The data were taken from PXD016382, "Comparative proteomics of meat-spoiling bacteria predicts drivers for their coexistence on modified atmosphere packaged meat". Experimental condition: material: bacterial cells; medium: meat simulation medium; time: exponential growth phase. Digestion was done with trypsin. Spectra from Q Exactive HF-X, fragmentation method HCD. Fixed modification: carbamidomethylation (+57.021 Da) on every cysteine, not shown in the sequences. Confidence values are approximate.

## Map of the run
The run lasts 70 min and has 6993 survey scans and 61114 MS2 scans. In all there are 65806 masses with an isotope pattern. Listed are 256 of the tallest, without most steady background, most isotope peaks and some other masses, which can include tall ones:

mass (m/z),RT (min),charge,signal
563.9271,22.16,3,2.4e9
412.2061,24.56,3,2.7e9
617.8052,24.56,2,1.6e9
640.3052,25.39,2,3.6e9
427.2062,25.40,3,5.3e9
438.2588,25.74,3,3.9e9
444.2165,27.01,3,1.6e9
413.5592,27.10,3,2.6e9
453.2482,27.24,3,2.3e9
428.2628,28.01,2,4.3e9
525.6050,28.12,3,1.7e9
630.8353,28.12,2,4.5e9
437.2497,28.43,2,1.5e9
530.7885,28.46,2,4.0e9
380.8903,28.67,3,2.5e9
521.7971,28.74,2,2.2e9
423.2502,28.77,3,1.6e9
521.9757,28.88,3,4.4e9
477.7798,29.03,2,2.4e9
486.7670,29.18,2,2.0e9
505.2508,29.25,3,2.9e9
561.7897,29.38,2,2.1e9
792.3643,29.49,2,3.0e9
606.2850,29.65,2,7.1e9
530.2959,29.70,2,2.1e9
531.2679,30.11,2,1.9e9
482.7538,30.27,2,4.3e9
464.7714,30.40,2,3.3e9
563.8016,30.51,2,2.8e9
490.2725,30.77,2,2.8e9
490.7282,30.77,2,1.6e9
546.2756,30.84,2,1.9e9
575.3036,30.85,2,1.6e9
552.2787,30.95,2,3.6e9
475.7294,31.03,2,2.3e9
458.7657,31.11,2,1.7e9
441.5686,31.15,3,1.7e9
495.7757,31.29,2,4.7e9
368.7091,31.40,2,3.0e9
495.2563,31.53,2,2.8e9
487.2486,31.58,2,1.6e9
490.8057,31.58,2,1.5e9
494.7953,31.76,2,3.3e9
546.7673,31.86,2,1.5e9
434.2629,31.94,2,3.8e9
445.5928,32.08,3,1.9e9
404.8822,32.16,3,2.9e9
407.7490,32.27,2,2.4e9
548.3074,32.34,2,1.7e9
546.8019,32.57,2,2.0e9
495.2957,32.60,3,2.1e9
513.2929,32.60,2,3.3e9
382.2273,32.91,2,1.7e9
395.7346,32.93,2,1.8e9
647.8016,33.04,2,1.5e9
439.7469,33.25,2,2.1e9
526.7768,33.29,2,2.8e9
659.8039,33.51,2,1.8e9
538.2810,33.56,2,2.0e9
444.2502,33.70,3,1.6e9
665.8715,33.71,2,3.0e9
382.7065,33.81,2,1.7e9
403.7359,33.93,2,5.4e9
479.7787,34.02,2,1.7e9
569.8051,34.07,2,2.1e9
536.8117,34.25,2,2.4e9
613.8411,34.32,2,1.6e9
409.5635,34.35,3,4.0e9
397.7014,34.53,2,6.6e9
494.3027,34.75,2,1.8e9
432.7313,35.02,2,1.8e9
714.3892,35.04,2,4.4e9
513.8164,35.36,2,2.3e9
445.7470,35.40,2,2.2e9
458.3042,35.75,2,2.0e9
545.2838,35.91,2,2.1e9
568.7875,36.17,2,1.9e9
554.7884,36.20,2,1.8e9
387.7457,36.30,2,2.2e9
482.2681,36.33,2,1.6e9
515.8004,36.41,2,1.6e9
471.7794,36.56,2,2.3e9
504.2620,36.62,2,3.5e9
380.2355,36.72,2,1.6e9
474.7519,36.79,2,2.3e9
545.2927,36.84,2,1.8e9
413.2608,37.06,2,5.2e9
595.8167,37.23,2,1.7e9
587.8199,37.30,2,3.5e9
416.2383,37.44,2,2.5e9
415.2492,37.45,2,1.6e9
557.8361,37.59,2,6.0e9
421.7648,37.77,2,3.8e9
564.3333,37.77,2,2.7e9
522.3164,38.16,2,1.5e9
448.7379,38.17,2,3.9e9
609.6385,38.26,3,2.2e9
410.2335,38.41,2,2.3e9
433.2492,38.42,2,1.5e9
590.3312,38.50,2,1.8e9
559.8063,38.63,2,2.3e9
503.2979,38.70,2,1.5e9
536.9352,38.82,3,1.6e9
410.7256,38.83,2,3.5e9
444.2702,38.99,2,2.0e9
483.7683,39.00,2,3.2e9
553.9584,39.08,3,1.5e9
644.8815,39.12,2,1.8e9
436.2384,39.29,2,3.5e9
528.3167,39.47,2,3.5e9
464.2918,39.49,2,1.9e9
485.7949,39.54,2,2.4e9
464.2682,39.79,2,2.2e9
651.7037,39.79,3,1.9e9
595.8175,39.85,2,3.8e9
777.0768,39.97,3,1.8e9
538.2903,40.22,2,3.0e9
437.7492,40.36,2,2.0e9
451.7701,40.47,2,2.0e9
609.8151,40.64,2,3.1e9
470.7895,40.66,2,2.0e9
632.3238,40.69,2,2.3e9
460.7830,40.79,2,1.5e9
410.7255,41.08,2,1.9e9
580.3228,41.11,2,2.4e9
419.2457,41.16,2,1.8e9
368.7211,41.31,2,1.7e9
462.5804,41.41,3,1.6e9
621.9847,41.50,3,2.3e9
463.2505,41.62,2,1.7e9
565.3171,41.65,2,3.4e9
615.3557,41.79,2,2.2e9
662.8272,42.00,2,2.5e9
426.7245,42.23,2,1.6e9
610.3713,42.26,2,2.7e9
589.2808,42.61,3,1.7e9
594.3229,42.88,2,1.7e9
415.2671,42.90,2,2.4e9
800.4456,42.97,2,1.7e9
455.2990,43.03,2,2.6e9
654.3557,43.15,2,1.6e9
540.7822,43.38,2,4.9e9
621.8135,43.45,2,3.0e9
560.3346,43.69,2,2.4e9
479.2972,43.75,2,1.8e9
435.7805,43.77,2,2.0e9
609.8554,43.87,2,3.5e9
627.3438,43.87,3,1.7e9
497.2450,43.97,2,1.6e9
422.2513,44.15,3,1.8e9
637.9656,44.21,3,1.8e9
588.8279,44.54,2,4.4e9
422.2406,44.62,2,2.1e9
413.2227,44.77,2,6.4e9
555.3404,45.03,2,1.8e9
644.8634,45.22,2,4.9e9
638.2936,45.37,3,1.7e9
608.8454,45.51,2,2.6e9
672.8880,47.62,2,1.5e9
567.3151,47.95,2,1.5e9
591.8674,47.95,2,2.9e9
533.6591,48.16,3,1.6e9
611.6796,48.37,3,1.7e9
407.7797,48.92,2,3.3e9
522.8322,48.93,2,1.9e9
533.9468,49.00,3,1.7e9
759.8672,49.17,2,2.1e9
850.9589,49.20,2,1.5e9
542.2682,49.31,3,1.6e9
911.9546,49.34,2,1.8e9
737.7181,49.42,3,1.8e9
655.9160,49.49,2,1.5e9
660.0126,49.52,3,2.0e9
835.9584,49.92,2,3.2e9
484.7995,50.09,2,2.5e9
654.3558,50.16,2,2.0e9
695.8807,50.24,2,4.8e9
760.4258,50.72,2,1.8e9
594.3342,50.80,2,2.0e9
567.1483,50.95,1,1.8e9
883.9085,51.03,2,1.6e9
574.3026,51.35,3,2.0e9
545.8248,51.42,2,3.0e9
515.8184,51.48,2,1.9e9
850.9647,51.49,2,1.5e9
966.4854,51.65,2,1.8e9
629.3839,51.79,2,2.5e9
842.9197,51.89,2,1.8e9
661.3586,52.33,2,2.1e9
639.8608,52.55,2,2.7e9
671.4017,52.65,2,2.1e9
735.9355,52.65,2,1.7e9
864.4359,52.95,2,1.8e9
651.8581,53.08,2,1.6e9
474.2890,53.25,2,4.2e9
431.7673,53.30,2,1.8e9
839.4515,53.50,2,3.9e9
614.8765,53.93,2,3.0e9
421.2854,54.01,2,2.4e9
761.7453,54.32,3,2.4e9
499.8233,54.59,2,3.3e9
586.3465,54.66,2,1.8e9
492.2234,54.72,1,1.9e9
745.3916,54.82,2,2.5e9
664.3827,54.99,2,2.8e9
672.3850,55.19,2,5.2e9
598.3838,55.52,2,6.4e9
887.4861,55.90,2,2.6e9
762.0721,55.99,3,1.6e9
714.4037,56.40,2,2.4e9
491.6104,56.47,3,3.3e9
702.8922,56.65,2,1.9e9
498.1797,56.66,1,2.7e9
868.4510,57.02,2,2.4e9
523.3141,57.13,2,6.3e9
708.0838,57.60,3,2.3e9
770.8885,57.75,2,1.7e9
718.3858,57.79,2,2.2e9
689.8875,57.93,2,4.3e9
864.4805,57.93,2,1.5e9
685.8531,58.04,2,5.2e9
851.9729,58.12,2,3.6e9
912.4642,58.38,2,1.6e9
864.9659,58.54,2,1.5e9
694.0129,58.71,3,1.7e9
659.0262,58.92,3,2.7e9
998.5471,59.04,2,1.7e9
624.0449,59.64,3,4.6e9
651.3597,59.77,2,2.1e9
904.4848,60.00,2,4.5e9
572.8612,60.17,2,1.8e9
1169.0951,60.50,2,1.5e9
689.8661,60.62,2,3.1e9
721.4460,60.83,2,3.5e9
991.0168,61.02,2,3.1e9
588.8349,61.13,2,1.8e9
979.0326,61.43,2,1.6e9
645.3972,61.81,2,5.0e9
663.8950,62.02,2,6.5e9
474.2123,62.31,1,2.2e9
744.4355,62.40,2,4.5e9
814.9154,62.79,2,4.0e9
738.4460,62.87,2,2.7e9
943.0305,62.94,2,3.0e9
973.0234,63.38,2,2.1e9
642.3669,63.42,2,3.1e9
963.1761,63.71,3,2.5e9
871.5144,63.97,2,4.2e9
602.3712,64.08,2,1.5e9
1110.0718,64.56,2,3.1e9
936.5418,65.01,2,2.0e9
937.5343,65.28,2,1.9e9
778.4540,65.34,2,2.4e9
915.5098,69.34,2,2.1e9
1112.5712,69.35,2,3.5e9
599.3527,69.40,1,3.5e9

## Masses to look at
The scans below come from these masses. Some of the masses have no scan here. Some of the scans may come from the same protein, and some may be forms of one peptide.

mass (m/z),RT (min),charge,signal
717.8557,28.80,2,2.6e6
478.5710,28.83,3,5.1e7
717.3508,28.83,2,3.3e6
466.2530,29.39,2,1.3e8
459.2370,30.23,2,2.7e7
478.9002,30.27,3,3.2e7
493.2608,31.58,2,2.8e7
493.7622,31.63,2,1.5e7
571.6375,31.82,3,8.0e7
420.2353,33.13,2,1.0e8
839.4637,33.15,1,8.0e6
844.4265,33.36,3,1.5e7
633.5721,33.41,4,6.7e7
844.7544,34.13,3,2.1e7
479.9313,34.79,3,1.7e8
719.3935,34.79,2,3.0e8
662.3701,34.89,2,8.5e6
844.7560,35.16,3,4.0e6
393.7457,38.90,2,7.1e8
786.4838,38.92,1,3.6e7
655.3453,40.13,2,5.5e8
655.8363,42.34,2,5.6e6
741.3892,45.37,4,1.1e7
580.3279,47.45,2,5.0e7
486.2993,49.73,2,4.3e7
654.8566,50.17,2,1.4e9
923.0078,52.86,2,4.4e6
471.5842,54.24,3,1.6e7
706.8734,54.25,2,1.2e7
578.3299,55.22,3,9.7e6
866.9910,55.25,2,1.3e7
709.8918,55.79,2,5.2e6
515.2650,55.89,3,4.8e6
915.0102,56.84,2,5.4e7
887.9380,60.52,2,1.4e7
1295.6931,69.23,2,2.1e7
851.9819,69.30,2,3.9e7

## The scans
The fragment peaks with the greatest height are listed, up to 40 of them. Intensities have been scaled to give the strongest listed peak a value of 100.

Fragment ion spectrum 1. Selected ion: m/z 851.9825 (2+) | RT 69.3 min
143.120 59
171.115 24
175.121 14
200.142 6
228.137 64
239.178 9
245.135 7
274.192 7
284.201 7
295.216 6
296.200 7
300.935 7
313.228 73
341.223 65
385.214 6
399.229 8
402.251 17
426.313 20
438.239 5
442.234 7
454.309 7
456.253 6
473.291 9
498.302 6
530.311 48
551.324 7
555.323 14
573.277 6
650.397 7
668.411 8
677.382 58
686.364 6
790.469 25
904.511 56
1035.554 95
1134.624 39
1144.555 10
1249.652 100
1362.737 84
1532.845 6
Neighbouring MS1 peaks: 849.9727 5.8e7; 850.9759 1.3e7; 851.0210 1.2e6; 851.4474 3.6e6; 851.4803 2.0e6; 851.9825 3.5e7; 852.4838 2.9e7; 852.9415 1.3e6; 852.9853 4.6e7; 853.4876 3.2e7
Best match: GIGIIDVMNLFGAGAVR
Confidence in the match: very high, 99%
Other candidates: none
Peak annotations:
  143.120 a2
  171.115 b2
  175.121 y1
  200.142 a3
  228.137 b3
  274.192 y2
  284.201 internal IGI
  313.228 a4
  341.223 b4
  399.229 internal GIID
  402.251 y4
  426.313 a5
  454.309 b5
  473.291 y5
  530.311 y6
  551.324 b6-H2O
  650.397 b7-H2O
  668.411 b7
  677.382 y7
  790.469 y8
  904.511 y9
  1035.554 y10
  1134.624 y11
  1249.652 y12
  1362.737 y13
  1532.845 y15

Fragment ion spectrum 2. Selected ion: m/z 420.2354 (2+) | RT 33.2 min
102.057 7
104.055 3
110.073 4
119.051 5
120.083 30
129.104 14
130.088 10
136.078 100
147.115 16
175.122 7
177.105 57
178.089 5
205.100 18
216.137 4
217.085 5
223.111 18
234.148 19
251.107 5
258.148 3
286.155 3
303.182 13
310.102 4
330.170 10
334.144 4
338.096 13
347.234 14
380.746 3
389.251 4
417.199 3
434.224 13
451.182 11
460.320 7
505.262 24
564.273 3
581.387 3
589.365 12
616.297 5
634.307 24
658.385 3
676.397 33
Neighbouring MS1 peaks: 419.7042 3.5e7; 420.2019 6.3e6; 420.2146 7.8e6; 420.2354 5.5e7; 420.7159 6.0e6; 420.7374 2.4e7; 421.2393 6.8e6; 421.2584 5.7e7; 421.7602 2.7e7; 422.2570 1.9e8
Best match: YSEILSK
Confidence in the match: very high, 99%
Other candidates: none
Peak annotations:
  102.057 immonium E
  129.104 y1-H2O
  130.088 y1-NH3
  136.078 immonium Y
  147.115 y1
  216.137 y2-H2O
  217.085 internal SE
  223.111 a2
  234.148 y2
  251.107 b2
  330.170 internal SEI
  347.234 y3
  460.320 y4
  589.365 y5
  658.385 y6-H2O
  676.397 y6
Likely also present: GFEAMGAR, 2+, precursor 419.70. Ions: y1 175.122, b2 205.100, y3 303.182, b3 334.144, y4 434.224, y5 505.262, y6 634.307

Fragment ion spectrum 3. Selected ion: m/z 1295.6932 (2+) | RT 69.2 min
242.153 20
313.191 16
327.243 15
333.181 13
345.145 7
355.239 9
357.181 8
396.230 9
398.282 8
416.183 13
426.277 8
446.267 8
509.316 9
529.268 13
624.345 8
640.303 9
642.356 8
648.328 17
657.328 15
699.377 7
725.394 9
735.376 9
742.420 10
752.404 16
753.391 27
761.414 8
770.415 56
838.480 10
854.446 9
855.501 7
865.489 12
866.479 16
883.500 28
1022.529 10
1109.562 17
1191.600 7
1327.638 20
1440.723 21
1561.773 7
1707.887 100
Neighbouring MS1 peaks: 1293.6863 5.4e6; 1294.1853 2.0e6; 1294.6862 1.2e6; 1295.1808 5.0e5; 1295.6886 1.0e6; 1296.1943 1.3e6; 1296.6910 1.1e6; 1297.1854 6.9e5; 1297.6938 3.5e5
Best match: IAGIATNEIPGILSMSGGFISDIADK
Confidence in the match: very high, 99%
Other candidates: none
Peak annotations:
  242.153 b3
  313.191 internal AGIA
  327.243 a4
  333.181 y3
  345.145 internal TNE
  355.239 b4
  357.181 internal NEI
  398.282 a5
  416.183 internal ATNE
  426.277 b5
  446.267 y4
  509.316 b6-H2O
  624.345 b7-NH3
  648.328 y6
  742.420 a8
  752.404 b8-H2O
  753.391 b8-NH3
  761.414 y7
  770.415 b8
  854.446 y17++
  855.501 a9
  865.489 b9-H2O
  866.479 b9-NH3
  883.500 b9
  1022.529 y10
  1109.562 y11
  1327.638 y13
  1440.723 y14
  1707.887 y17

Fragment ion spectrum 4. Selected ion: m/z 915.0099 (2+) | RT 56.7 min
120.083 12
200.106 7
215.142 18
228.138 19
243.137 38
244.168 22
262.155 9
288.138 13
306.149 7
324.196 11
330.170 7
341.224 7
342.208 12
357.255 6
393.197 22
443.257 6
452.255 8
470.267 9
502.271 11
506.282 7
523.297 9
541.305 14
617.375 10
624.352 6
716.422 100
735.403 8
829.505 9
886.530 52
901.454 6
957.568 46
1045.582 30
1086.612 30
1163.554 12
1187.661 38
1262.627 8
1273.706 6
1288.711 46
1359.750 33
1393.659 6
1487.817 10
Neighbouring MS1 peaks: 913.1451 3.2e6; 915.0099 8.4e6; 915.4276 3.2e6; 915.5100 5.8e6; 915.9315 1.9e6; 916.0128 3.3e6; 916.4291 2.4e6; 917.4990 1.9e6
Best match: ELVQATTEAGIPLIMSR
Confidence in the match: very high, 99%
Other candidates: none
Peak annotations:
  200.106 internal QA
  215.142 a2
  228.138 internal VQ
  243.137 b2
  262.155 y2
  324.196 b3-H2O
  341.224 internal LVQ
  342.208 b3
  393.197 y3
  452.255 b4-H2O
  470.267 b4
  506.282 y4
  523.297 b5-H2O
  541.305 b5
  716.422 y6
  735.403 y14-H2O++
  829.505 y7
  886.530 y8
  957.568 y9
  1086.612 y10
  1187.661 y11
  1288.711 y12
  1359.750 y13
  1487.817 y14
Likely also present: GTFMMVFDHYEDLPK, 2+, precursor 915.43. Ions: y2 244.168, b3 306.149, y3 357.255, y7 901.454, y9 1163.554, y10 1262.627, y11 1393.659

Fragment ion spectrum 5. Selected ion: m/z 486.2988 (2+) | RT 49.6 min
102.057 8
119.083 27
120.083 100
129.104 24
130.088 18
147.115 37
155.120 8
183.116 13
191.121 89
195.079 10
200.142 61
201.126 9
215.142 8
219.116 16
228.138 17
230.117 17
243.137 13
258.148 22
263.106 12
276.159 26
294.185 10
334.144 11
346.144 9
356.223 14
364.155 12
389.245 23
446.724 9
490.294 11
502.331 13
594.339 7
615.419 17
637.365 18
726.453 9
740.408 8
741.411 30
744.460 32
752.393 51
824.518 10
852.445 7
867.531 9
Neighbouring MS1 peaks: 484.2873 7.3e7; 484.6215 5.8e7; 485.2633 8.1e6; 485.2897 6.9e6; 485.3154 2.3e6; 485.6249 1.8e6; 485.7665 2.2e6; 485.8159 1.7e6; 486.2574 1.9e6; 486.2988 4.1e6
Best match: NLEILIEK
Confidence in the match: very high, 99%
Other candidates: none
Peak annotations:
  102.057 immonium E
  129.104 y1-H2O
  130.088 y1-NH3
  147.115 y1
  200.142 a2
  228.138 b2
  258.148 y2-H2O
  276.159 y2
  356.223 internal LEI
  389.245 y3
  502.331 y4
  615.419 y5
  726.453 y6-H2O
  744.460 y6

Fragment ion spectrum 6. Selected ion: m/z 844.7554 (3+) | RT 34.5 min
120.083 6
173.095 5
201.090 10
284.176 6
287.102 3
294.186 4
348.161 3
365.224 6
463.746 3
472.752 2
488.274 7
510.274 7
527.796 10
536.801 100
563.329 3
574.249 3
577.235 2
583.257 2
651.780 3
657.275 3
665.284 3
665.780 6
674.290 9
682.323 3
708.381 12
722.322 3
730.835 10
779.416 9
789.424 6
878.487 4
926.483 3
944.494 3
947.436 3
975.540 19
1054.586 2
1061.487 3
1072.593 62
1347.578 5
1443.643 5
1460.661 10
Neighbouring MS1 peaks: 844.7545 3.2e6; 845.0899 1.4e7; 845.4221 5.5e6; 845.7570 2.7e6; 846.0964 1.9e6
Best match: AEFNDNKQNN(deam)GNIPPVAPTPEHK
Confidence in the match: high, 90%
Other candidates: none
Peak annotations:
  120.083 immonium F
  173.095 a2
  201.090 b2
  284.176 y2
  287.102 internal NN(deam)G
  294.186 internal PPV
  348.161 b3
  365.224 internal PPVA
  488.274 y9++
  510.274 y4
  527.796 y10-H2O++
  536.801 y10++
  563.329 internal PPVAPT
  577.235 b5
  665.284 b12-H2O++
  665.780 b12-NH3++
  674.290 b12++
  708.381 y6
  722.322 b13-NH3++
  730.835 b13++
  779.416 y7
  878.487 y8
  947.436 b8
  975.540 y9
  1054.586 y10-H2O
  1061.487 b9
  1072.593 y10
  1347.578 b12
  1443.643 b13-NH3
  1460.661 b13

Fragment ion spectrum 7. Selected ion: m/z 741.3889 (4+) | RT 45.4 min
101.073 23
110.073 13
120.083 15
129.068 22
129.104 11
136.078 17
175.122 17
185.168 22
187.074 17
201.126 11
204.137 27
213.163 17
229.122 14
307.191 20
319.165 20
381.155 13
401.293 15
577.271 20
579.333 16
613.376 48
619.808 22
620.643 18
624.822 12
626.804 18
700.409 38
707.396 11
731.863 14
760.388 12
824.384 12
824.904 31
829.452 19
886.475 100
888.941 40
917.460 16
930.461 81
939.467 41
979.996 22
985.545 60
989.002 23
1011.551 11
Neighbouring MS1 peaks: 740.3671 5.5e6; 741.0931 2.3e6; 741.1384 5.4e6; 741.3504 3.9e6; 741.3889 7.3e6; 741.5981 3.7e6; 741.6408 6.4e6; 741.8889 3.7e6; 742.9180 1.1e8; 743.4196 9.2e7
Best match: LVADDRVEIHQQDEQTVVGESPDILR with an M+1 precursor
Confidence in the match: very high, 99%
Other candidates: none
Peak annotations:
  101.073 immonium Q
  110.073 immonium H
  175.122 y1
  185.168 a2
  187.074 internal AD
  201.126 internal TV
  213.163 b2
  229.122 internal VE
  307.191 y5++
  401.293 y3
  613.376 y5
  700.409 y6
  760.388 b13++
  824.904 b14++
  829.452 y7
  886.475 y8
  888.941 b15++
  930.461 b16-H2O++
  939.467 b16++
  979.996 b17-H2O++
  985.545 y9
  989.002 b17++

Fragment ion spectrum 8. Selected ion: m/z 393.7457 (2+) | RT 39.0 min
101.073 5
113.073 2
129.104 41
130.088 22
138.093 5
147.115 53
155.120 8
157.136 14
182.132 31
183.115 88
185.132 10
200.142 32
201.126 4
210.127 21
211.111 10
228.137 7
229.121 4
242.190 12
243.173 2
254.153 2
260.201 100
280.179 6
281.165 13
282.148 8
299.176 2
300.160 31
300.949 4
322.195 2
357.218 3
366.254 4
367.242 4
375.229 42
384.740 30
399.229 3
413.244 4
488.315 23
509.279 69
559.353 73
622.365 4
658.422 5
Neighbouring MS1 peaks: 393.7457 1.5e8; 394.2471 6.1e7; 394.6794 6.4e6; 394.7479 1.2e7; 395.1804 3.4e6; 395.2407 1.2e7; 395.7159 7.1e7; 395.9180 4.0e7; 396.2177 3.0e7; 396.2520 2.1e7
Best match: QVALDLK
Confidence in the match: high, 95%
Other candidates: QVAIDLK [very low, 5%]
Leucine and isoleucine cannot be told apart here.
Peak annotations (first sequence):
  101.073 a1
  129.104 y1-H2O
  130.088 y1-NH3
  147.115 y1
  157.136 internal AL-CO
  185.132 internal AL
  200.142 a2
  201.126 internal LD-CO
  210.127 b2-H2O
  211.111 b2-NH3
  228.137 b2
  229.121 internal LD
  242.190 y2-H2O
  243.173 y2-NH3
  260.201 y2
  280.179 y5++
  281.165 b3-H2O
  282.148 b3-NH3
  299.176 b3
  300.160 internal ALD
  357.218 y3-H2O
  375.229 y3
  384.740 precursor-H2O++
  399.229 internal VALD
  413.244 internal ALDL
  488.315 y4
  509.279 b5-H2O
  559.353 y5
  622.365 b6-H2O
  658.422 y6

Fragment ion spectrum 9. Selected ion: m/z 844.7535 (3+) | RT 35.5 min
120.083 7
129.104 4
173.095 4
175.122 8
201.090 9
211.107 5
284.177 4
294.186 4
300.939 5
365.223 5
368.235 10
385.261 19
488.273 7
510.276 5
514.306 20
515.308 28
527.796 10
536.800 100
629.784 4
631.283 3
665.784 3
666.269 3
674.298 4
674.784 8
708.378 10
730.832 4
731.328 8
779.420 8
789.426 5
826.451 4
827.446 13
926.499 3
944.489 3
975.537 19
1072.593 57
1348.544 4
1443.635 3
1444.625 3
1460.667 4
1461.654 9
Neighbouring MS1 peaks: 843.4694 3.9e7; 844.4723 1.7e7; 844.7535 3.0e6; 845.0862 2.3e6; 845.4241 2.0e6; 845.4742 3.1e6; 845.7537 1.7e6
The same precursor as scan 6. Shared peaks include scan 6's y2, y4, y6, y7, y9, y9++, y10 and y10++.
Best match: AEFNDNKQNN(deam)GNIPPVAPTPEHK
Confidence in the match: low, 50%
Other candidates: AEFNDN(deam)KQNNGNIPPVAPTPEHK [very low, 10%]; AEFNDNKQN(deam)NGNIPPVAPTPEHK [very low, 10%]; AEFN(deam)DNKQNNGNIPPVAPTPEHK [very low, 10%]
The peaks do not settle the modification site.
Peak annotations (first sequence):
  120.083 immonium F
  129.104 y1-H2O
  173.095 a2
  201.090 b2
  284.177 y2
  294.186 internal PPV
  365.223 internal PPVA
  488.273 y9++
  510.276 y4
  527.796 y10-H2O++
  536.800 y10++
  665.784 b12-NH3++
  674.298 b12++
  708.378 y6
  730.832 b13++
  779.420 y7
  975.537 y9
  1072.593 y10
  1443.635 b13-NH3
  1460.667 b13

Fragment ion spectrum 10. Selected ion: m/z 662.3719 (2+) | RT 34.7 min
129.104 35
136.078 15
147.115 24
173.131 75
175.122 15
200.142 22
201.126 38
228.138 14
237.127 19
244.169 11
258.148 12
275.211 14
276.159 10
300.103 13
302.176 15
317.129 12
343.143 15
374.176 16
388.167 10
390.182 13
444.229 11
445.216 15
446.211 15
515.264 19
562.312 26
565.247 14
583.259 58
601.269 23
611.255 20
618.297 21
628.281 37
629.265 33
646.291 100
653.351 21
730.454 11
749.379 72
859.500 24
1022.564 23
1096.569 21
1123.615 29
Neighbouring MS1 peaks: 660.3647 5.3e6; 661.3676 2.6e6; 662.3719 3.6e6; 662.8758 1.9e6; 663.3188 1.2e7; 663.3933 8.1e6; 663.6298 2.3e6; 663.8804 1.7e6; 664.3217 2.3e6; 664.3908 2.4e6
Best match: SLTYEDQVIKK
Confidence in the match: very high, 99%
Other candidates: none
Peak annotations:
  129.104 y1-H2O
  136.078 immonium Y
  147.115 y1
  173.131 a2
  201.126 b2
  275.211 y2
  302.176 b3
  562.312 y9++
  730.454 y6
  859.500 y7
  1022.564 y8
  1123.615 y9

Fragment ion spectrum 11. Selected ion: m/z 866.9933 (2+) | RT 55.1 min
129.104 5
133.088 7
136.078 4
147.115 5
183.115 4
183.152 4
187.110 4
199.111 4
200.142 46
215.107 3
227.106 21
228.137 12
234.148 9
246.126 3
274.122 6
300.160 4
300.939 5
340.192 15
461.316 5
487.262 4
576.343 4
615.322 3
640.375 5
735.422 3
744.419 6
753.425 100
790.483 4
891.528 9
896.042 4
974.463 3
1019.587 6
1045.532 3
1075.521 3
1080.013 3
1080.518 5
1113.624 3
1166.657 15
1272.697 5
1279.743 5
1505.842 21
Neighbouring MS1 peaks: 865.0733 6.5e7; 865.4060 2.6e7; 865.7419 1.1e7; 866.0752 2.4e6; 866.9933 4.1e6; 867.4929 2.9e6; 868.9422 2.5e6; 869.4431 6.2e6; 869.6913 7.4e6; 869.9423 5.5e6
Best match: NIPEIFQTTIDKVSK
Confidence in the match: very high, 99%
Other candidates: none
Peak annotations:
  129.104 y1-H2O
  147.115 y1
  187.110 internal VS
  199.111 internal PE-CO
  200.142 a2
  227.106 internal PE
  228.137 b2
  234.148 y2
  340.192 internal IPE
  461.316 y4
  487.262 internal PEIF
  576.343 y5
  615.322 internal PEIFQ
  640.375 y11++
  744.419 y13-H2O++
  753.425 y13++
  790.483 y7
  891.528 y8
  1019.587 y9
  1166.657 y10
  1279.743 y11
  1505.842 y13

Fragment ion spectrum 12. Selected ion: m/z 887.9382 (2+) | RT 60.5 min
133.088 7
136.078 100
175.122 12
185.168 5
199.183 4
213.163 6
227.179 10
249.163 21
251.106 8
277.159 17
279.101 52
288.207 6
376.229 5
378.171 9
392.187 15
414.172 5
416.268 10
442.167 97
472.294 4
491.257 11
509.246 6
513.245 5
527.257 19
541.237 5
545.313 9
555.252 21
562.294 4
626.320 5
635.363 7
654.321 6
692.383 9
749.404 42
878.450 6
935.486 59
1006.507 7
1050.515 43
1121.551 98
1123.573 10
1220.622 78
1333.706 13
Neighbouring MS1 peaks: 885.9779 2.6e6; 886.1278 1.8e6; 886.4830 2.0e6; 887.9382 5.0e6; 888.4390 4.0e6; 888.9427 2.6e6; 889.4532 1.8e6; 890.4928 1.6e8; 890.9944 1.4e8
Best match: YDYIVADWGFEQLR
Confidence in the match: very high, 99%
Other candidates: none
Peak annotations:
  136.078 immonium Y
  175.122 y1
  185.168 internal IV-CO
  213.163 internal IV
  249.163 internal YI-CO
  251.106 a2
  277.159 internal YI
  279.101 b2
  288.207 y2
  376.229 internal YIV
  392.187 internal DYI
  414.172 a3
  416.268 y3
  442.167 b3
  491.257 internal DYIV
  527.257 a4
  545.313 y4
  555.252 b4
  654.321 b5
  692.383 y5
  749.404 y6
  935.486 y7
  1050.515 y8
  1121.551 y9
  1220.622 y10
  1333.706 y11
Likely also present: ILIAELDGAGADYPLSR, 2+, precursor 887.48. Ions: b2 227.179, y4 472.294, y5 635.363, y8 878.450, y10 1006.507

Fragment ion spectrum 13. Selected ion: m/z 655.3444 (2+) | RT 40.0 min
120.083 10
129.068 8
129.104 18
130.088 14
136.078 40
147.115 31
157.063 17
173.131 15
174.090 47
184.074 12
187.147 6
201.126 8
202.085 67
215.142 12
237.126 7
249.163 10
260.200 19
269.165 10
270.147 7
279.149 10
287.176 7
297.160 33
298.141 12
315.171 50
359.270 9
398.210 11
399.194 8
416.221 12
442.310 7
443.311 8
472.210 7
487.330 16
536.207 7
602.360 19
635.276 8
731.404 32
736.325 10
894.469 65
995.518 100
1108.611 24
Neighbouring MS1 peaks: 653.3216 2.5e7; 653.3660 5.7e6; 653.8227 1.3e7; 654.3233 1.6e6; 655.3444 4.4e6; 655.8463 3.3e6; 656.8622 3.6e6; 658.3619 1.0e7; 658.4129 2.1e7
Best match: NSLTYEDQVIK
Confidence in the match: very high, 99%
Other candidates: none
Peak annotations:
  129.104 y1-H2O
  130.088 y1-NH3
  136.078 immonium Y
  147.115 y1
  173.131 internal SL-CO
  174.090 a2
  184.074 b2-H2O
  187.147 internal LT-CO
  201.126 internal SL
  202.085 b2
  215.142 internal LT
  260.200 y2
  287.176 a3
  297.160 b3-H2O
  298.141 b3-NH3
  315.171 b3
  359.270 y3
  398.210 b4-H2O
  399.194 b4-NH3
  416.221 b4
  472.210 internal EDQV
  487.330 y4
  536.207 internal YEDQ
  602.360 y5
  731.404 y6
  894.469 y7
  995.518 y8
  1108.611 y9

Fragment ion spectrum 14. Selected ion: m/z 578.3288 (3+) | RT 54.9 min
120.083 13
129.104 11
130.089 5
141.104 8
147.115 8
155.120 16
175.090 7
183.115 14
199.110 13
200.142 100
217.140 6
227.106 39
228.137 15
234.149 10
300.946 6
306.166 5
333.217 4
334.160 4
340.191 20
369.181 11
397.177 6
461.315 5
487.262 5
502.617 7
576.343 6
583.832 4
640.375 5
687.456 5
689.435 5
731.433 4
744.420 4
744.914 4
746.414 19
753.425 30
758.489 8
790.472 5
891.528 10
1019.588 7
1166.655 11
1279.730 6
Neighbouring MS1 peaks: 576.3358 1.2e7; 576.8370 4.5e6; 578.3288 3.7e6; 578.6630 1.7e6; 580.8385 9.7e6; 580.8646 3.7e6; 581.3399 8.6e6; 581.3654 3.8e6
The same neutral mass as scan 11, in a different charge state and at about the same time. Shared peaks include that scan's y4, y5, y7, y8, y9, y10, y11++ and y13++.
Best match: NIPEIFQTTIDKVSK
Confidence in the match: very high, 99%
Other candidates: none
Peak annotations:
  120.083 immonium F
  129.104 y1-H2O
  130.089 y1-NH3
  147.115 y1
  199.110 internal PE-CO
  200.142 a2
  227.106 internal PE
  228.137 b2
  234.149 y2
  333.217 y3
  340.191 internal IPE
  461.315 y4
  487.262 internal PEIF
  502.617 y13+++
  576.343 y5
  583.832 y10++
  640.375 y11++
  689.435 y6
  744.420 y13-H2O++
  744.914 y13-NH3++
  753.425 y13++
  790.472 y7
  891.528 y8
  1019.588 y9
  1166.655 y10

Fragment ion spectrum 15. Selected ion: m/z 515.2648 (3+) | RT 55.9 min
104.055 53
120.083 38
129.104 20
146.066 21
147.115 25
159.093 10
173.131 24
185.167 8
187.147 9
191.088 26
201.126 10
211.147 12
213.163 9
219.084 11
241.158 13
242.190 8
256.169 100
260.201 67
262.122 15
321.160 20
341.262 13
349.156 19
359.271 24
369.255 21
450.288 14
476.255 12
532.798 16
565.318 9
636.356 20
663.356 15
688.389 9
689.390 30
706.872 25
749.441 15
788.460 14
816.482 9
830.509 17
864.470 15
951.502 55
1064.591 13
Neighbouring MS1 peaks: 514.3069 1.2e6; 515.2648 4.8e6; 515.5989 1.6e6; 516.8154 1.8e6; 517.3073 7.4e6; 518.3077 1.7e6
Best match: MSGGFISDIADKFR
Confidence in the match: very high, 99%
Other candidates: none
Peak annotations:
  104.055 immonium M
  120.083 immonium F
  191.088 a2
  219.084 b2
  262.122 internal GGF
  349.156 internal SGGF
  450.288 y3
  476.255 y8++
  532.798 y9++
  565.318 y4
  636.356 y5
  663.356 y12++
  706.872 y13++
  749.441 y6
  864.470 y7
  951.502 y8
  1064.591 y9

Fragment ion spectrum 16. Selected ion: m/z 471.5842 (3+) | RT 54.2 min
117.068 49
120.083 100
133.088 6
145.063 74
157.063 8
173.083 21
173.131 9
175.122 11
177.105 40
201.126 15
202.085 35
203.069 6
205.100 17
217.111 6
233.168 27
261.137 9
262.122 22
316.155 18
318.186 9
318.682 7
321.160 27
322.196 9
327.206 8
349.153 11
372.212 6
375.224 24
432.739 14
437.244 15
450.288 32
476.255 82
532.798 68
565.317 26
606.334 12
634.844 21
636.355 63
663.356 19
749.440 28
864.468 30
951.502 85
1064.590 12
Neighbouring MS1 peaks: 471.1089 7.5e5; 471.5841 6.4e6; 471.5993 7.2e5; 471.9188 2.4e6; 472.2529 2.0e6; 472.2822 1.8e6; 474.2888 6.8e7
Relative to scan 15, this peptide measures about 131.04 Da lighter. Shared peaks include that scan's y5, y6, y7, y8, y8++, y9, y9++ and y12++.
Best match: SGGFISDIADKFR
Confidence in the match: very high, 99%
Other candidates: none
Peak annotations:
  117.068 a2
  120.083 immonium F
  145.063 b2
  173.131 internal IS-CO
  175.122 y1
  177.105 internal GF-CO
  201.126 internal IS
  202.085 b3
  203.069 internal SD
  205.100 internal GF
  262.122 internal GGF
  316.155 internal ISD
  318.186 internal GFI
  318.682 y5++
  321.160 a4
  322.196 y2
  349.153 b4
  375.224 y6++
  432.739 y7++
  450.288 y3
  476.255 y8++
  532.798 y9++
  565.317 y4
  606.334 y10++
  634.844 y11++
  636.355 y5
  663.356 y12++
  749.440 y6
  864.468 y7
  951.502 y8
  1064.590 y9

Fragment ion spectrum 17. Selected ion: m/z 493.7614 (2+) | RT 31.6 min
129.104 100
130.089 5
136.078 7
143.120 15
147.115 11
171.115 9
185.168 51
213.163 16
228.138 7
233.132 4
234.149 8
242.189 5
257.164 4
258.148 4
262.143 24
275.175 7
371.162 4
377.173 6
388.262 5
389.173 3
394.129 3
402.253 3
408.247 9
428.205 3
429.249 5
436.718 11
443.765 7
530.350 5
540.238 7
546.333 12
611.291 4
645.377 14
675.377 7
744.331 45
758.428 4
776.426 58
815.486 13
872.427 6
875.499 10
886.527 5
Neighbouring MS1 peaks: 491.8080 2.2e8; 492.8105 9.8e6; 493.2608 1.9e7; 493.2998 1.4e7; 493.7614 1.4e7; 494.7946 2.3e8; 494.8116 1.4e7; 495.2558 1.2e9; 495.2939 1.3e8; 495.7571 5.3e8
Best match: LKGFYDDK with an M+1 precursor
Confidence in the match: very high, 99%
Other candidates: none
Peak annotations:
  129.104 y1-H2O
  130.089 y1-NH3
  136.078 immonium Y
  147.115 y1
  242.189 b2
  262.143 y2
  377.173 y3
  394.129 internal YDD
  428.205 y7-NH3++
  436.718 y7++
  540.238 y4
  744.331 y6
  872.427 y7

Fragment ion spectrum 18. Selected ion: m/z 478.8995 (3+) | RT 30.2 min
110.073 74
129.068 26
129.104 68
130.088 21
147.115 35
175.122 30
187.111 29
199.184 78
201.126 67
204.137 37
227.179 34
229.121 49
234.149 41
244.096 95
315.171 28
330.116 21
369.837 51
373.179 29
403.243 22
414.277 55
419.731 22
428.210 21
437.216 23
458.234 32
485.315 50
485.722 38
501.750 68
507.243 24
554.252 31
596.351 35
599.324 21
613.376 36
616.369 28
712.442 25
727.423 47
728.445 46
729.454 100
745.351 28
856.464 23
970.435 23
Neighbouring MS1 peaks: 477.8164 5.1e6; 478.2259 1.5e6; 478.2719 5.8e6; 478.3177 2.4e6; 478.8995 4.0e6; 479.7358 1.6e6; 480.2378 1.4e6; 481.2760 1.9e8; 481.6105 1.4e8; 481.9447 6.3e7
Best match: LDVHN(deam)GEEHLDR
Confidence in the match: moderate, 75%
Other candidates: none
Peak annotations:
  110.073 immonium H
  175.122 y1
  201.126 a2
  229.121 b2
  369.837 y9+++
  428.210 y7++
  485.722 y8++
  554.252 y9++
  970.435 y8

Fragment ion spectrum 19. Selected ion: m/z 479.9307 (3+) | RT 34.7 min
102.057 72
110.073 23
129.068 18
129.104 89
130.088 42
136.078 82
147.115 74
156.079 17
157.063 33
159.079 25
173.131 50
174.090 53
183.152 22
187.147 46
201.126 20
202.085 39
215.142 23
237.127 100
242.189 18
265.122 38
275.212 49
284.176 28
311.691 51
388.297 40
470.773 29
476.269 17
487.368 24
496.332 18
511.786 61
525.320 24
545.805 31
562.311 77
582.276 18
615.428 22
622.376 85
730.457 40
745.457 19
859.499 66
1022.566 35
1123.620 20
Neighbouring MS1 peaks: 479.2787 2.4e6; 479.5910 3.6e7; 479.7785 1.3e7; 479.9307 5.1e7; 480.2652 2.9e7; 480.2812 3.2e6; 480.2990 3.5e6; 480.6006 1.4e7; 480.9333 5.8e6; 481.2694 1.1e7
Relative to scan 10, the neutral mass is about 114.04 Da heavier. Shared peaks include scan 10's y1, y2, y6, y7, y8, y9 and y9++.
Best match: NSLTYEDQVIKK
Confidence in the match: very high, 99%
Other candidates: none
Peak annotations:
  102.057 immonium E
  129.104 y1-H2O
  130.088 y1-NH3
  136.078 immonium Y
  147.115 y1
  173.131 internal SL-CO
  174.090 a2
  187.147 internal LT-CO
  201.126 internal SL
  202.085 b2
  215.142 internal LT
  237.127 internal TY-CO
  242.189 internal IK
  265.122 internal TY
  275.212 y2
  388.297 y3
  487.368 y4
  511.786 y8++
  562.311 y9++
  615.428 y5
  730.457 y6
  859.499 y7
  1022.566 y8
  1123.620 y9

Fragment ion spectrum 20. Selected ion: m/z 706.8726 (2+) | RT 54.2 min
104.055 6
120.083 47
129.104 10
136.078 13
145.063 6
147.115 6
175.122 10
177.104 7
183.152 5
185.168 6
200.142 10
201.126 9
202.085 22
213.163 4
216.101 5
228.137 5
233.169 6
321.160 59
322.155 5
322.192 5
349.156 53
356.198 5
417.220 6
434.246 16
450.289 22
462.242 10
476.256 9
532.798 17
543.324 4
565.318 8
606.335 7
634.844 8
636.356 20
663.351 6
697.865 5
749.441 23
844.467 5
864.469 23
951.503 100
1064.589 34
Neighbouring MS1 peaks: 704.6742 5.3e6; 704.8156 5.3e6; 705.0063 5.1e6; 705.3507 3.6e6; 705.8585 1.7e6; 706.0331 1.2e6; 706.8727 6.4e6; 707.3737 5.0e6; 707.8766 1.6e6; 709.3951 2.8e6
Same neutral mass as scan 16, in a different charge state and at about the same time. Shared peaks include scan 16's y7, y8, y8++, y9, y9++, y10++, y11++ and y12++.
Best match: SGGFISDIADKFR
Confidence in the match: very high, 99%
Other candidates: none
Peak annotations:
  120.083 immonium F
  145.063 b2
  175.122 y1
  201.126 internal IS
  202.085 b3
  321.160 a4
  322.192 y2
  349.156 b4
  434.246 a5
  450.289 y3
  462.242 b5
  476.256 y8++
  532.798 y9++
  565.318 y4
  606.335 y10++
  634.844 y11++
  636.356 y5
  663.351 y12++
  697.865 precursor-H2O++
  749.441 y6
  864.469 y7
  951.503 y8
  1064.589 y9

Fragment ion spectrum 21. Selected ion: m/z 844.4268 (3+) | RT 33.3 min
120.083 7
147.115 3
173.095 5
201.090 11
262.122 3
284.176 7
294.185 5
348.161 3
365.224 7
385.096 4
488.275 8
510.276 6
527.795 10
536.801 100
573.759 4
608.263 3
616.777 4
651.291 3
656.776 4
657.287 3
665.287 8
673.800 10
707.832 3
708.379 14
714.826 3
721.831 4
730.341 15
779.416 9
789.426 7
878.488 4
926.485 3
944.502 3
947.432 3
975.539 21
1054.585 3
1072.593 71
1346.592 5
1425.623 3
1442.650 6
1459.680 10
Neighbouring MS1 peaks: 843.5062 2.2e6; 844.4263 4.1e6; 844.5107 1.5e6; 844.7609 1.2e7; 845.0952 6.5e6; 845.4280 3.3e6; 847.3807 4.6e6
Compared with scan 6, this peptide measures about 0.99 Da lighter. The peaks in common include that scan's y4, y6, y7, y8, y9, y9++, y10 and y10++. Shifted by that mass, divided by the ion's charge: that scan's b12 to 1346.592, b12++ to 673.800, b13 to 1459.680, b13++ to 730.341.
Best match: AEFNDNKQNNGNIPPVAPTPEHK
Confidence in the match: very high, 99%
Other candidates: none
Peak annotations:
  120.083 immonium F
  147.115 y1
  173.095 a2
  201.090 b2
  262.122 internal FN
  284.176 y2
  294.185 internal PPV
  348.161 b3
  365.224 internal PPVA
  488.275 y9++
  510.276 y4
  527.795 y10-H2O++
  536.801 y10++
  608.263 b11-NH3++
  616.777 b11++
  665.287 b12-NH3++
  673.800 b12++
  708.379 y6
  721.831 b13-NH3++
  730.341 b13++
  779.416 y7
  878.488 y8
  947.432 b8
  975.539 y9
  1054.585 y10-H2O
  1072.593 y10
  1346.592 b12
  1442.650 b13-NH3
  1459.680 b13

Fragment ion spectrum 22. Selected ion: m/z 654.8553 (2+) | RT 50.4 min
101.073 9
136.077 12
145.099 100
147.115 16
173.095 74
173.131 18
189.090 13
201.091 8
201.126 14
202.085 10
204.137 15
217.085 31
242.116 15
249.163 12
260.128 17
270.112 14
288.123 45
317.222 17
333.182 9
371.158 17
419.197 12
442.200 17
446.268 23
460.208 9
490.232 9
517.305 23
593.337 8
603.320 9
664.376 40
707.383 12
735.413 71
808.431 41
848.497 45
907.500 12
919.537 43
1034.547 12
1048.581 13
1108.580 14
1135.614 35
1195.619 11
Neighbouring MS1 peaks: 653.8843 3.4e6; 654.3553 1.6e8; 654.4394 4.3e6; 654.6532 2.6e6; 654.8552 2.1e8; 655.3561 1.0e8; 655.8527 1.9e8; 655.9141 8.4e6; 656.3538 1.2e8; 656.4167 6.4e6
Best match: LSSNVTNFLEGK
Confidence in the match: very high, 99%
Other candidates: none
Peak annotations:
  147.115 y1
  173.131 a2
  201.126 b2
  204.137 y2
  333.182 y3
  446.268 y4
  593.337 y5
  707.383 y6
  808.431 y7
  907.500 y8
  1108.580 y10
  1195.619 y11
Likely also present: TASEALAFAEAVK, 2+, precursor 654.35. Ions: b2 173.095, b3 260.128, y3 317.222, b5 460.208, y5 517.305, y6 664.376, y7 735.413, y8 848.497, y9 919.537, y10 1048.581, y11 1135.614

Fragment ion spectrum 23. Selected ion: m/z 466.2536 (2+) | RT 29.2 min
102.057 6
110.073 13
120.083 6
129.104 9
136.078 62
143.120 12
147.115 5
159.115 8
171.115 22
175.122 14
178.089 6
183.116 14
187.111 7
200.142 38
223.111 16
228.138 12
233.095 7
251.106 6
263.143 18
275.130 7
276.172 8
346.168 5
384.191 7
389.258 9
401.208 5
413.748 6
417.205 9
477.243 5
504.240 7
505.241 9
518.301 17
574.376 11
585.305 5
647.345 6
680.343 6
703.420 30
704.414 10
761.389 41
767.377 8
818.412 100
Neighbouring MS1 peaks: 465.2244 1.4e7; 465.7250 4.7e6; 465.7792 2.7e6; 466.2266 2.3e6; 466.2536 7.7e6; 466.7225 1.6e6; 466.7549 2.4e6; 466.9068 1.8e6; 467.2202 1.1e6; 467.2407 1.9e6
Best match: LGGGEEITR
Confidence in the match: very high, 99%
Other candidates: none
Peak annotations:
  102.057 immonium E
  143.120 a2
  171.115 b2
  175.122 y1
  200.142 a3
  228.138 b3
  276.172 y2
  389.258 y3
  518.301 y4
  647.345 y5
  761.389 y7
  818.412 y8

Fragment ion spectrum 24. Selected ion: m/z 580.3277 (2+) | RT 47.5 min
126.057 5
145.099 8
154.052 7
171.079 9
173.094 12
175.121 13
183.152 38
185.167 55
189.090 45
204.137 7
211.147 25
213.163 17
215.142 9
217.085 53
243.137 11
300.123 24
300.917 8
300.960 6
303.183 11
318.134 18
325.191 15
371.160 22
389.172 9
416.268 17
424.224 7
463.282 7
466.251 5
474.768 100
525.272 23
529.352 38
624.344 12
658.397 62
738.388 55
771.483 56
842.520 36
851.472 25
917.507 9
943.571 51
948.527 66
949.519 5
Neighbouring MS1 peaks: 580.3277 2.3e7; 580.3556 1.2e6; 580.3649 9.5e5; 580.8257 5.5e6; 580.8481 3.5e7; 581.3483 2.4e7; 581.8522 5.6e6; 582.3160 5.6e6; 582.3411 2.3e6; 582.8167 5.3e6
Best match: SETALELIQR
Confidence in the match: very high, 99%
Other candidates: none
Peak annotations:
  145.099 internal TA-CO
  173.094 internal TA
  175.121 y1
  189.090 a2
  215.142 internal LE-CO
  217.085 b2
  243.137 internal LE
  300.123 b3-H2O
  303.183 y2
  318.134 b3
  371.160 b4-H2O
  389.172 b4
  416.268 y3
  463.282 y8-H2O++
  529.352 y4
  658.397 y5
  771.483 y6
  842.520 y7
  943.571 y8
Likely also present: VLPLNVTGYGK, 2+, precursor 580.85. Ions: y2 204.137, b2 213.163, y4 424.224, y5 525.272, y6 624.344, y7 738.388, y8 851.472, y9 948.527

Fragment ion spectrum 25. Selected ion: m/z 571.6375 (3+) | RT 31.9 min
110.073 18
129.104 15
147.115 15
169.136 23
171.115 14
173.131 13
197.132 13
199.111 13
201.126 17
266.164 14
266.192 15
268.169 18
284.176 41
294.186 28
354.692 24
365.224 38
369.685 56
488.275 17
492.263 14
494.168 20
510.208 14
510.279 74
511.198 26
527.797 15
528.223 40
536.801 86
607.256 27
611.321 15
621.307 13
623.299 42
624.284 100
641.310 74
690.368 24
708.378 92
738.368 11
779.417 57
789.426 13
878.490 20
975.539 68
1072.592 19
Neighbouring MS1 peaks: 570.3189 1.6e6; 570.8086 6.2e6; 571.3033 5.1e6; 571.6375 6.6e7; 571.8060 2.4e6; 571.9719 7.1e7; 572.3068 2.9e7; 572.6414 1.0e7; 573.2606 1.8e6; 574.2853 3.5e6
Compared with scan 21, the neutral mass is about 818.37 Da lighter. Shared peaks include that scan's y4, y6, y7, y8, y9, y9++, y10 and y10++. Shifted by that mass: scan 21's b12 to 528.223 (b5 here), b13 to 641.310 (b6 here).
Best match: QNNGNIPPVAPTPEHK
Confidence in the match: very high, 99%
Other candidates: none
Peak annotations:
  110.073 immonium H
  129.104 y1-H2O
  147.115 y1
  169.136 internal PV-CO
  171.115 internal VA
  197.132 internal PV
  199.111 internal PT
  266.164 y2-H2O
  268.169 internal PVA
  284.176 y2
  294.186 internal PPV
  354.692 y6++
  365.224 internal PPVA
  488.275 y9++
  492.263 y4-H2O
  510.208 b5-H2O
  510.279 y4
  511.198 b5-NH3
  527.797 y10-H2O++
  528.223 b5
  536.801 y10++
  611.321 y5
  623.299 b6-H2O
  624.284 b6-NH3
  641.310 b6
  690.368 y6-H2O
  708.378 y6
  738.368 b7
  779.417 y7
  878.490 y8
  975.539 y9
  1072.592 y10

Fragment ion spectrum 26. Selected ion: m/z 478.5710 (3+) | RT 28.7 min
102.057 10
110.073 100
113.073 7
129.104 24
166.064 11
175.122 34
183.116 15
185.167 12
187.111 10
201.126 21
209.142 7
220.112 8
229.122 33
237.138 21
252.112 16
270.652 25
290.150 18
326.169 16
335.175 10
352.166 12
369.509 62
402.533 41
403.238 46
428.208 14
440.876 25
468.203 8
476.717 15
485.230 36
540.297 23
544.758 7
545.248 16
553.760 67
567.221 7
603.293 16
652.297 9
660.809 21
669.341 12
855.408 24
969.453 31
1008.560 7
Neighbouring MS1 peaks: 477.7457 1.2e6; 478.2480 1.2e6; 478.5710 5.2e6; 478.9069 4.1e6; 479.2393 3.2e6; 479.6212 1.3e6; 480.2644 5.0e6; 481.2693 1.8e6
Best match: LDVHNGEEHLDR
Confidence in the match: very high, 99%
Other candidates: none
Peak annotations:
  102.057 immonium E
  110.073 immonium H
  175.122 y1
  201.126 a2
  209.142 internal VH-CO
  229.122 b2
  237.138 internal VH
  252.112 internal HN
  270.652 y4++
  290.150 y2
  326.169 y5-H2O++
  335.175 y5++
  352.166 internal DVH
  369.509 y9+++
  402.533 y10+++
  403.238 y3
  428.208 y7++
  440.876 y11+++
  476.717 y8-NH3++
  485.230 y8++
  540.297 y4
  544.758 y9-H2O++
  545.248 y9-NH3++
  553.760 y9++
  603.293 y10++
  652.297 y11-NH3++
  660.809 y11++
  669.341 y5
  855.408 y7
  969.453 y8

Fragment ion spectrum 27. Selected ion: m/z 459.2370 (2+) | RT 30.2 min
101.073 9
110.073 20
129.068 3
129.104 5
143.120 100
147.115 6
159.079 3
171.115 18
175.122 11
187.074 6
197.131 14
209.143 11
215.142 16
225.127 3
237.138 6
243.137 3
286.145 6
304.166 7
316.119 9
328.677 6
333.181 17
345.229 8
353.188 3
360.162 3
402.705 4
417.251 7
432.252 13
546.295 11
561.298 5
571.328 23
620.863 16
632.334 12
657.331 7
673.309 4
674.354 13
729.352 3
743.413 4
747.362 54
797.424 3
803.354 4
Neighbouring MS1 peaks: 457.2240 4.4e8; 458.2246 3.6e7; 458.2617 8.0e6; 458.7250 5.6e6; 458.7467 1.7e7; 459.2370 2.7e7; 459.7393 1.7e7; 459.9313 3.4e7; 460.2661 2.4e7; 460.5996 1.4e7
Best match: GIDAEVGEK
Confidence in the match: very high, 99%
Other candidates: none
Peak annotations:
  129.104 y1-H2O
  143.120 a2
  147.115 y1
  159.079 internal DA-CO
  171.115 b2
  187.074 internal DA
  286.145 b3
  316.119 internal DAE
  333.181 y3
  432.252 y4
  561.298 y5
  632.334 y6
  729.352 y7-H2O
  747.362 y7

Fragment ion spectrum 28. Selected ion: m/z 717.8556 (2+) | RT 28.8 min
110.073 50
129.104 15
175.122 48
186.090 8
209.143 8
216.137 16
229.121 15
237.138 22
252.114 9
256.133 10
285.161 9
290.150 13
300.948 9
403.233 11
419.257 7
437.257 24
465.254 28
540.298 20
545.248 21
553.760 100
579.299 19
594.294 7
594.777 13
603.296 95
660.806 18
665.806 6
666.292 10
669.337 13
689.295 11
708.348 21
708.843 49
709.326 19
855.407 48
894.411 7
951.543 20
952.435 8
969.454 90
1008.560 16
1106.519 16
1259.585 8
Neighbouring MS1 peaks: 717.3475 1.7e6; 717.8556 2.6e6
Best match: LDVHNGEEHLDR with an M+1 precursor
Confidence in the match: very high, 99%
Other candidates: none
Peak annotations:
  110.073 immonium H
  175.122 y1
  209.143 internal VH-CO
  229.121 b2
  237.138 internal VH
  252.114 internal HN
  290.150 y2
  403.233 y3
  437.257 a4
  465.254 b4
  540.298 y4
  545.248 y9-NH3++
  553.760 y9++
  579.299 b5
  594.294 y10-H2O++
  594.777 y10-NH3++
  603.296 y10++
  660.806 y11++
  669.337 y5
  708.348 precursor-H2O++
  708.843 precursor-NH3++
  855.407 y7
  894.411 b8
  952.435 y8-NH3
  969.454 y8
  1106.519 y9
  1259.585 b11

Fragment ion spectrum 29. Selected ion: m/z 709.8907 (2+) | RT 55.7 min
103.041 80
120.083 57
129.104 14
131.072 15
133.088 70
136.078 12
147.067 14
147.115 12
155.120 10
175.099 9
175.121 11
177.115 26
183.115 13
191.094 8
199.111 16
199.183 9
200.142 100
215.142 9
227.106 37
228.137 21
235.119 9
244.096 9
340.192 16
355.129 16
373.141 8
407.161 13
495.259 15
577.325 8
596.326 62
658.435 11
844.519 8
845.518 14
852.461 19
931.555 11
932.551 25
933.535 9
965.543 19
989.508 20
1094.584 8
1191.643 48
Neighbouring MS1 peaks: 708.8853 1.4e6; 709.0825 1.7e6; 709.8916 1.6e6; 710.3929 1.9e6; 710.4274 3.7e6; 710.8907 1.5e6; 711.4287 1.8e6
Relative to scan 14, this peptide measures about 314.20 Da lighter. Recurring here: scan 14's b2 and y1. Moved by the same mass, divided by the ion's charge: scan 14's y8 to 577.325 (y5 here), y10 to 852.461 (y7 here), y13++ to 596.326 (y10++ here).
Best match: NIPEIFQTTIDK
Confidence in the match: very high, 99%
Other candidates: none
Peak annotations:
  120.083 immonium F
  129.104 y1-H2O
  147.115 y1
  200.142 a2
  228.137 b2
  340.192 internal IPE
  577.325 y5
  596.326 y10++
  852.461 y7
  965.543 y8
  1094.584 y9
  1191.643 y10
Likely also present: EENLSWATVIVR, 2+, precursor 708.89. Ions: y1 175.121, b3 373.141, y6 658.435, y7 844.519, y8 931.555

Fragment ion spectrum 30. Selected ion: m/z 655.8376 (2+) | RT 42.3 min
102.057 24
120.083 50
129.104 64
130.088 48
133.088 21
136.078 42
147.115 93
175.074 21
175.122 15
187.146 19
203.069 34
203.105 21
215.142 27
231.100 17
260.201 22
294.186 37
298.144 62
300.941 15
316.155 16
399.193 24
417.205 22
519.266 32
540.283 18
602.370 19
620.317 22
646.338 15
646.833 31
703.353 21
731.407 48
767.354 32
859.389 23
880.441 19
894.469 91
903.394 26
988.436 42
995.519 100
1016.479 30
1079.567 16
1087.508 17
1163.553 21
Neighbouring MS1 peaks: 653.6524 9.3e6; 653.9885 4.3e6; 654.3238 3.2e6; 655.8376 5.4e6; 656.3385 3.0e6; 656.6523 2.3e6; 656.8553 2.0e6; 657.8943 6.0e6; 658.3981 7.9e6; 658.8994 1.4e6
Relative to scan 13, this peptide measures about 0.99 Da heavier. Shared peaks include that scan's y1, y2, y6, y7 and y8. Moved by the same mass: scan 13's b2 to 203.069, b3 to 316.155, b4 to 417.205.
Best match: N(deam)SLTYEDQVIK
Confidence in the match: very high, 99%
Other candidates: none
Peak annotations:
  102.057 immonium E
  129.104 y1-H2O
  130.088 y1-NH3
  136.078 immonium Y
  147.115 y1
  175.074 a2
  187.146 internal LT-CO
  203.069 b2
  215.142 internal LT
  260.201 y2
  298.144 b3-H2O
  316.155 b3
  399.193 b4-H2O
  417.205 b4
  646.833 precursor-H2O++
  731.407 y6
  894.469 y7
  995.519 y8

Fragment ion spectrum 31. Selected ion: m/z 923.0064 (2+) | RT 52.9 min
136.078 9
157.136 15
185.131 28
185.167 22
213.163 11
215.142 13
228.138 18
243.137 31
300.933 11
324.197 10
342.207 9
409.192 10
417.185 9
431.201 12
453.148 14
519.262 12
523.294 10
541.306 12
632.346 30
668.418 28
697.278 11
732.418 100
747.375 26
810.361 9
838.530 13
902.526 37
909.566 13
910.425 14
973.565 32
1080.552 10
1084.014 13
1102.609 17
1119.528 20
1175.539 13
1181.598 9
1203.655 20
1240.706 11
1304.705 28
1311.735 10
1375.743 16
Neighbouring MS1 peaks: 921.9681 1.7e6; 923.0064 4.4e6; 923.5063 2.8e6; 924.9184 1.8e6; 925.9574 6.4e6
Against scan 4, the neutral mass is about 15.99 Da heavier. Shared peaks include that scan's b2, b3 and b5. Shifted by that mass: scan 4's y3 to 409.192, y6 to 732.418, y8 to 902.526, y9 to 973.565, y10 to 1102.609.
Best match: ELVQATTEAGIPLIM(ox)SR
Confidence in the match: very high, 99%
Other candidates: none
Peak annotations:
  185.167 internal LV-CO
  213.163 internal LV
  215.142 a2
  228.138 internal VQ
  243.137 b2
  324.197 b3-H2O
  342.207 b3
  409.192 y3
  523.294 b5-H2O
  541.306 b5
  668.418 y6-CH4SO
  732.418 y6
  838.530 y8-CH4SO
  902.526 y8
  909.566 y9-CH4SO
  973.565 y9
  1102.609 y10
  1203.655 y11
  1240.706 y12-CH4SO
  1304.705 y12
  1375.743 y13
Likely also present: IAMDVASSEFYDKETGLYDLASEGR, 3+, precursor 923.11. Ions: b2 185.131, b4 431.201, y5 519.262, y6 632.346, y7 747.375, y10 1080.552, y11 1181.598

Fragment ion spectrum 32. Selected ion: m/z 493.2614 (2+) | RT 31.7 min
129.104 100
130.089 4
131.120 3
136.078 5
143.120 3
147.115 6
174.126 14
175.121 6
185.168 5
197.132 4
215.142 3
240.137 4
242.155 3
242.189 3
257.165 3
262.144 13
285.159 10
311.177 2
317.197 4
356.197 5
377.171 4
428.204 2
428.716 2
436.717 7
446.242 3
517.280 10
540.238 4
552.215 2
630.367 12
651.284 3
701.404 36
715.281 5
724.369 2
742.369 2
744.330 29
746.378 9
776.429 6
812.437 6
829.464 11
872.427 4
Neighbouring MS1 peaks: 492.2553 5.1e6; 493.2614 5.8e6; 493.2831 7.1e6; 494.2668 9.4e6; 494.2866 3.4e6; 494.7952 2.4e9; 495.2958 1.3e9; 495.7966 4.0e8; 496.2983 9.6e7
Best match: LKGFYDDK
Confidence in the match: very high, 99%
Other candidates: none
Peak annotations:
  129.104 y1-H2O
  130.089 y1-NH3
  136.078 immonium Y
  147.115 y1
  242.189 b2
  262.144 y2
  377.171 y3
  428.204 y7-NH3++
  436.717 y7++
  540.238 y4
  744.330 y6
  872.427 y7

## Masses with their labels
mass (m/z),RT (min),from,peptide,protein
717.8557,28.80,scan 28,LDVHNGEEHLDR with an M+1 precursor,hprK
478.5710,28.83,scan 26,LDVHNGEEHLDR,hprK
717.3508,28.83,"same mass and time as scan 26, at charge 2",LDVHNGEEHLDR,hprK
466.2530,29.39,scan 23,LGGGEEITR,hprK
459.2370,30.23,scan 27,GIDAEVGEK,Stress response regulator gls24 homolog (A0A7Z8G6Y4)
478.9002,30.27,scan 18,LDVHN(deam)GEEHLDR (uncertain),"hprK, if the peptide is right"
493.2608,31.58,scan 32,LKGFYDDK,DUF1027 domain-containing protein (A0A5F0N1V3)
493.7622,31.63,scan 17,LKGFYDDK with an M+1 precursor,DUF1027 domain-containing protein (A0A5F0N1V3)
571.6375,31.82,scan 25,QNNGNIPPVAPTPEHK,Stress response regulator gls24 homolog (A0A7Z8G6Y4)
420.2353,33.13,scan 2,YSEILSK,DUF1027 domain-containing protein (A0A5F0N1V3)
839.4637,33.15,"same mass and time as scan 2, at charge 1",YSEILSK,DUF1027 domain-containing protein (A0A5F0N1V3)
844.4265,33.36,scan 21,AEFNDNKQNNGNIPPVAPTPEHK,Stress response regulator gls24 homolog (A0A7Z8G6Y4)
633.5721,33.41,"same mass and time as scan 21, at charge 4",AEFNDNKQNNGNIPPVAPTPEHK,Stress response regulator gls24 homolog (A0A7Z8G6Y4)
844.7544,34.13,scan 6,AEFNDNKQNN(deam)GNIPPVAPTPEHK,Stress response regulator gls24 homolog (A0A7Z8G6Y4)
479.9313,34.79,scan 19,NSLTYEDQVIKK,Stress response regulator gls24 homolog (A0A7Z8G6Y4)
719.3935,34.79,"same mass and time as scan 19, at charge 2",NSLTYEDQVIKK,Stress response regulator gls24 homolog (A0A7Z8G6Y4)
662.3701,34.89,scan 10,SLTYEDQVIKK,Stress response regulator gls24 homolog (A0A7Z8G6Y4)
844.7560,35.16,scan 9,AEFNDNKQNN(deam)GNIPPVAPTPEHK (site uncertain),Stress response regulator gls24 homolog (A0A7Z8G6Y4)
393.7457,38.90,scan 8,QVALDLK,Stress response regulator gls24 homolog (A0A7Z8G6Y4)
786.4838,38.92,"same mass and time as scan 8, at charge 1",QVALDLK,Stress response regulator gls24 homolog (A0A7Z8G6Y4)
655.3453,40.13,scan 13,NSLTYEDQVIK,Stress response regulator gls24 homolog (A0A7Z8G6Y4)
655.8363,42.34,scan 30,N(deam)SLTYEDQVIK,Stress response regulator gls24 homolog (A0A7Z8G6Y4)
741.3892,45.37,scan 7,LVADDRVEIHQQDEQTVVGESPDILR with an M+1 precursor,hprK
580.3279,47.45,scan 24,SETALELIQR,hprK
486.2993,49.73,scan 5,NLEILIEK,hprK
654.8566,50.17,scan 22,LSSNVTNFLEGK,hprK
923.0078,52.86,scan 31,ELVQATTEAGIPLIM(ox)SR,hprK
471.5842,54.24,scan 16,SGGFISDIADKFR,Stress response regulator gls24 homolog (A0A7Z8G6Y4)
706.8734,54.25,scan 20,SGGFISDIADKFR,Stress response regulator gls24 homolog (A0A7Z8G6Y4)
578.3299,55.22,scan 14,NIPEIFQTTIDKVSK,Stress response regulator gls24 homolog (A0A7Z8G6Y4)
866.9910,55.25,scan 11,NIPEIFQTTIDKVSK,Stress response regulator gls24 homolog (A0A7Z8G6Y4)
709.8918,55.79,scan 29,NIPEIFQTTIDK,Stress response regulator gls24 homolog (A0A7Z8G6Y4)
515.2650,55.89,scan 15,MSGGFISDIADKFR,Stress response regulator gls24 homolog (A0A7Z8G6Y4)
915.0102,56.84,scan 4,ELVQATTEAGIPLIMSR,hprK
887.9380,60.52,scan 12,YDYIVADWGFEQLR,DUF1027 domain-containing protein (A0A5F0N1V3)
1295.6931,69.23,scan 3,IAGIATNEIPGILSMSGGFISDIADK,Stress response regulator gls24 homolog (A0A7Z8G6Y4)
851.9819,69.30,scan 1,GIGIIDVMNLFGAGAVR,hprK

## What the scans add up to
- Scans 1, 4, 5, 7, 22, 23, 24, 26, 28 and 31: 8 peptides of HPr kinase/phosphorylase (hprK, A0AAW8RBD6). These scans cover residues 16-27, 98-114, 120-131, 161-170, 174-199, 206-222, 245-253 and 299-306 of its 311 residues. Scan 18 may belong here too.
- Scans 2, 12, 17 and 32: 3 peptides of DUF1027 domain-containing protein (CKN69_05330, A0A5F0N1V3). These scans cover residues 69-97 of its 235 residues.
- Scans 3, 6, 8, 9, 10, 11, 13, 14, 15, 16, 19, 20, 21, 25, 27, 29 and 30: 12 peptides of Stress response regulator gls24 homolog (CKN69_00100, A0A7Z8G6Y4). These scans cover residues 2-64, 72-87 and 95-109 of its 165 residues.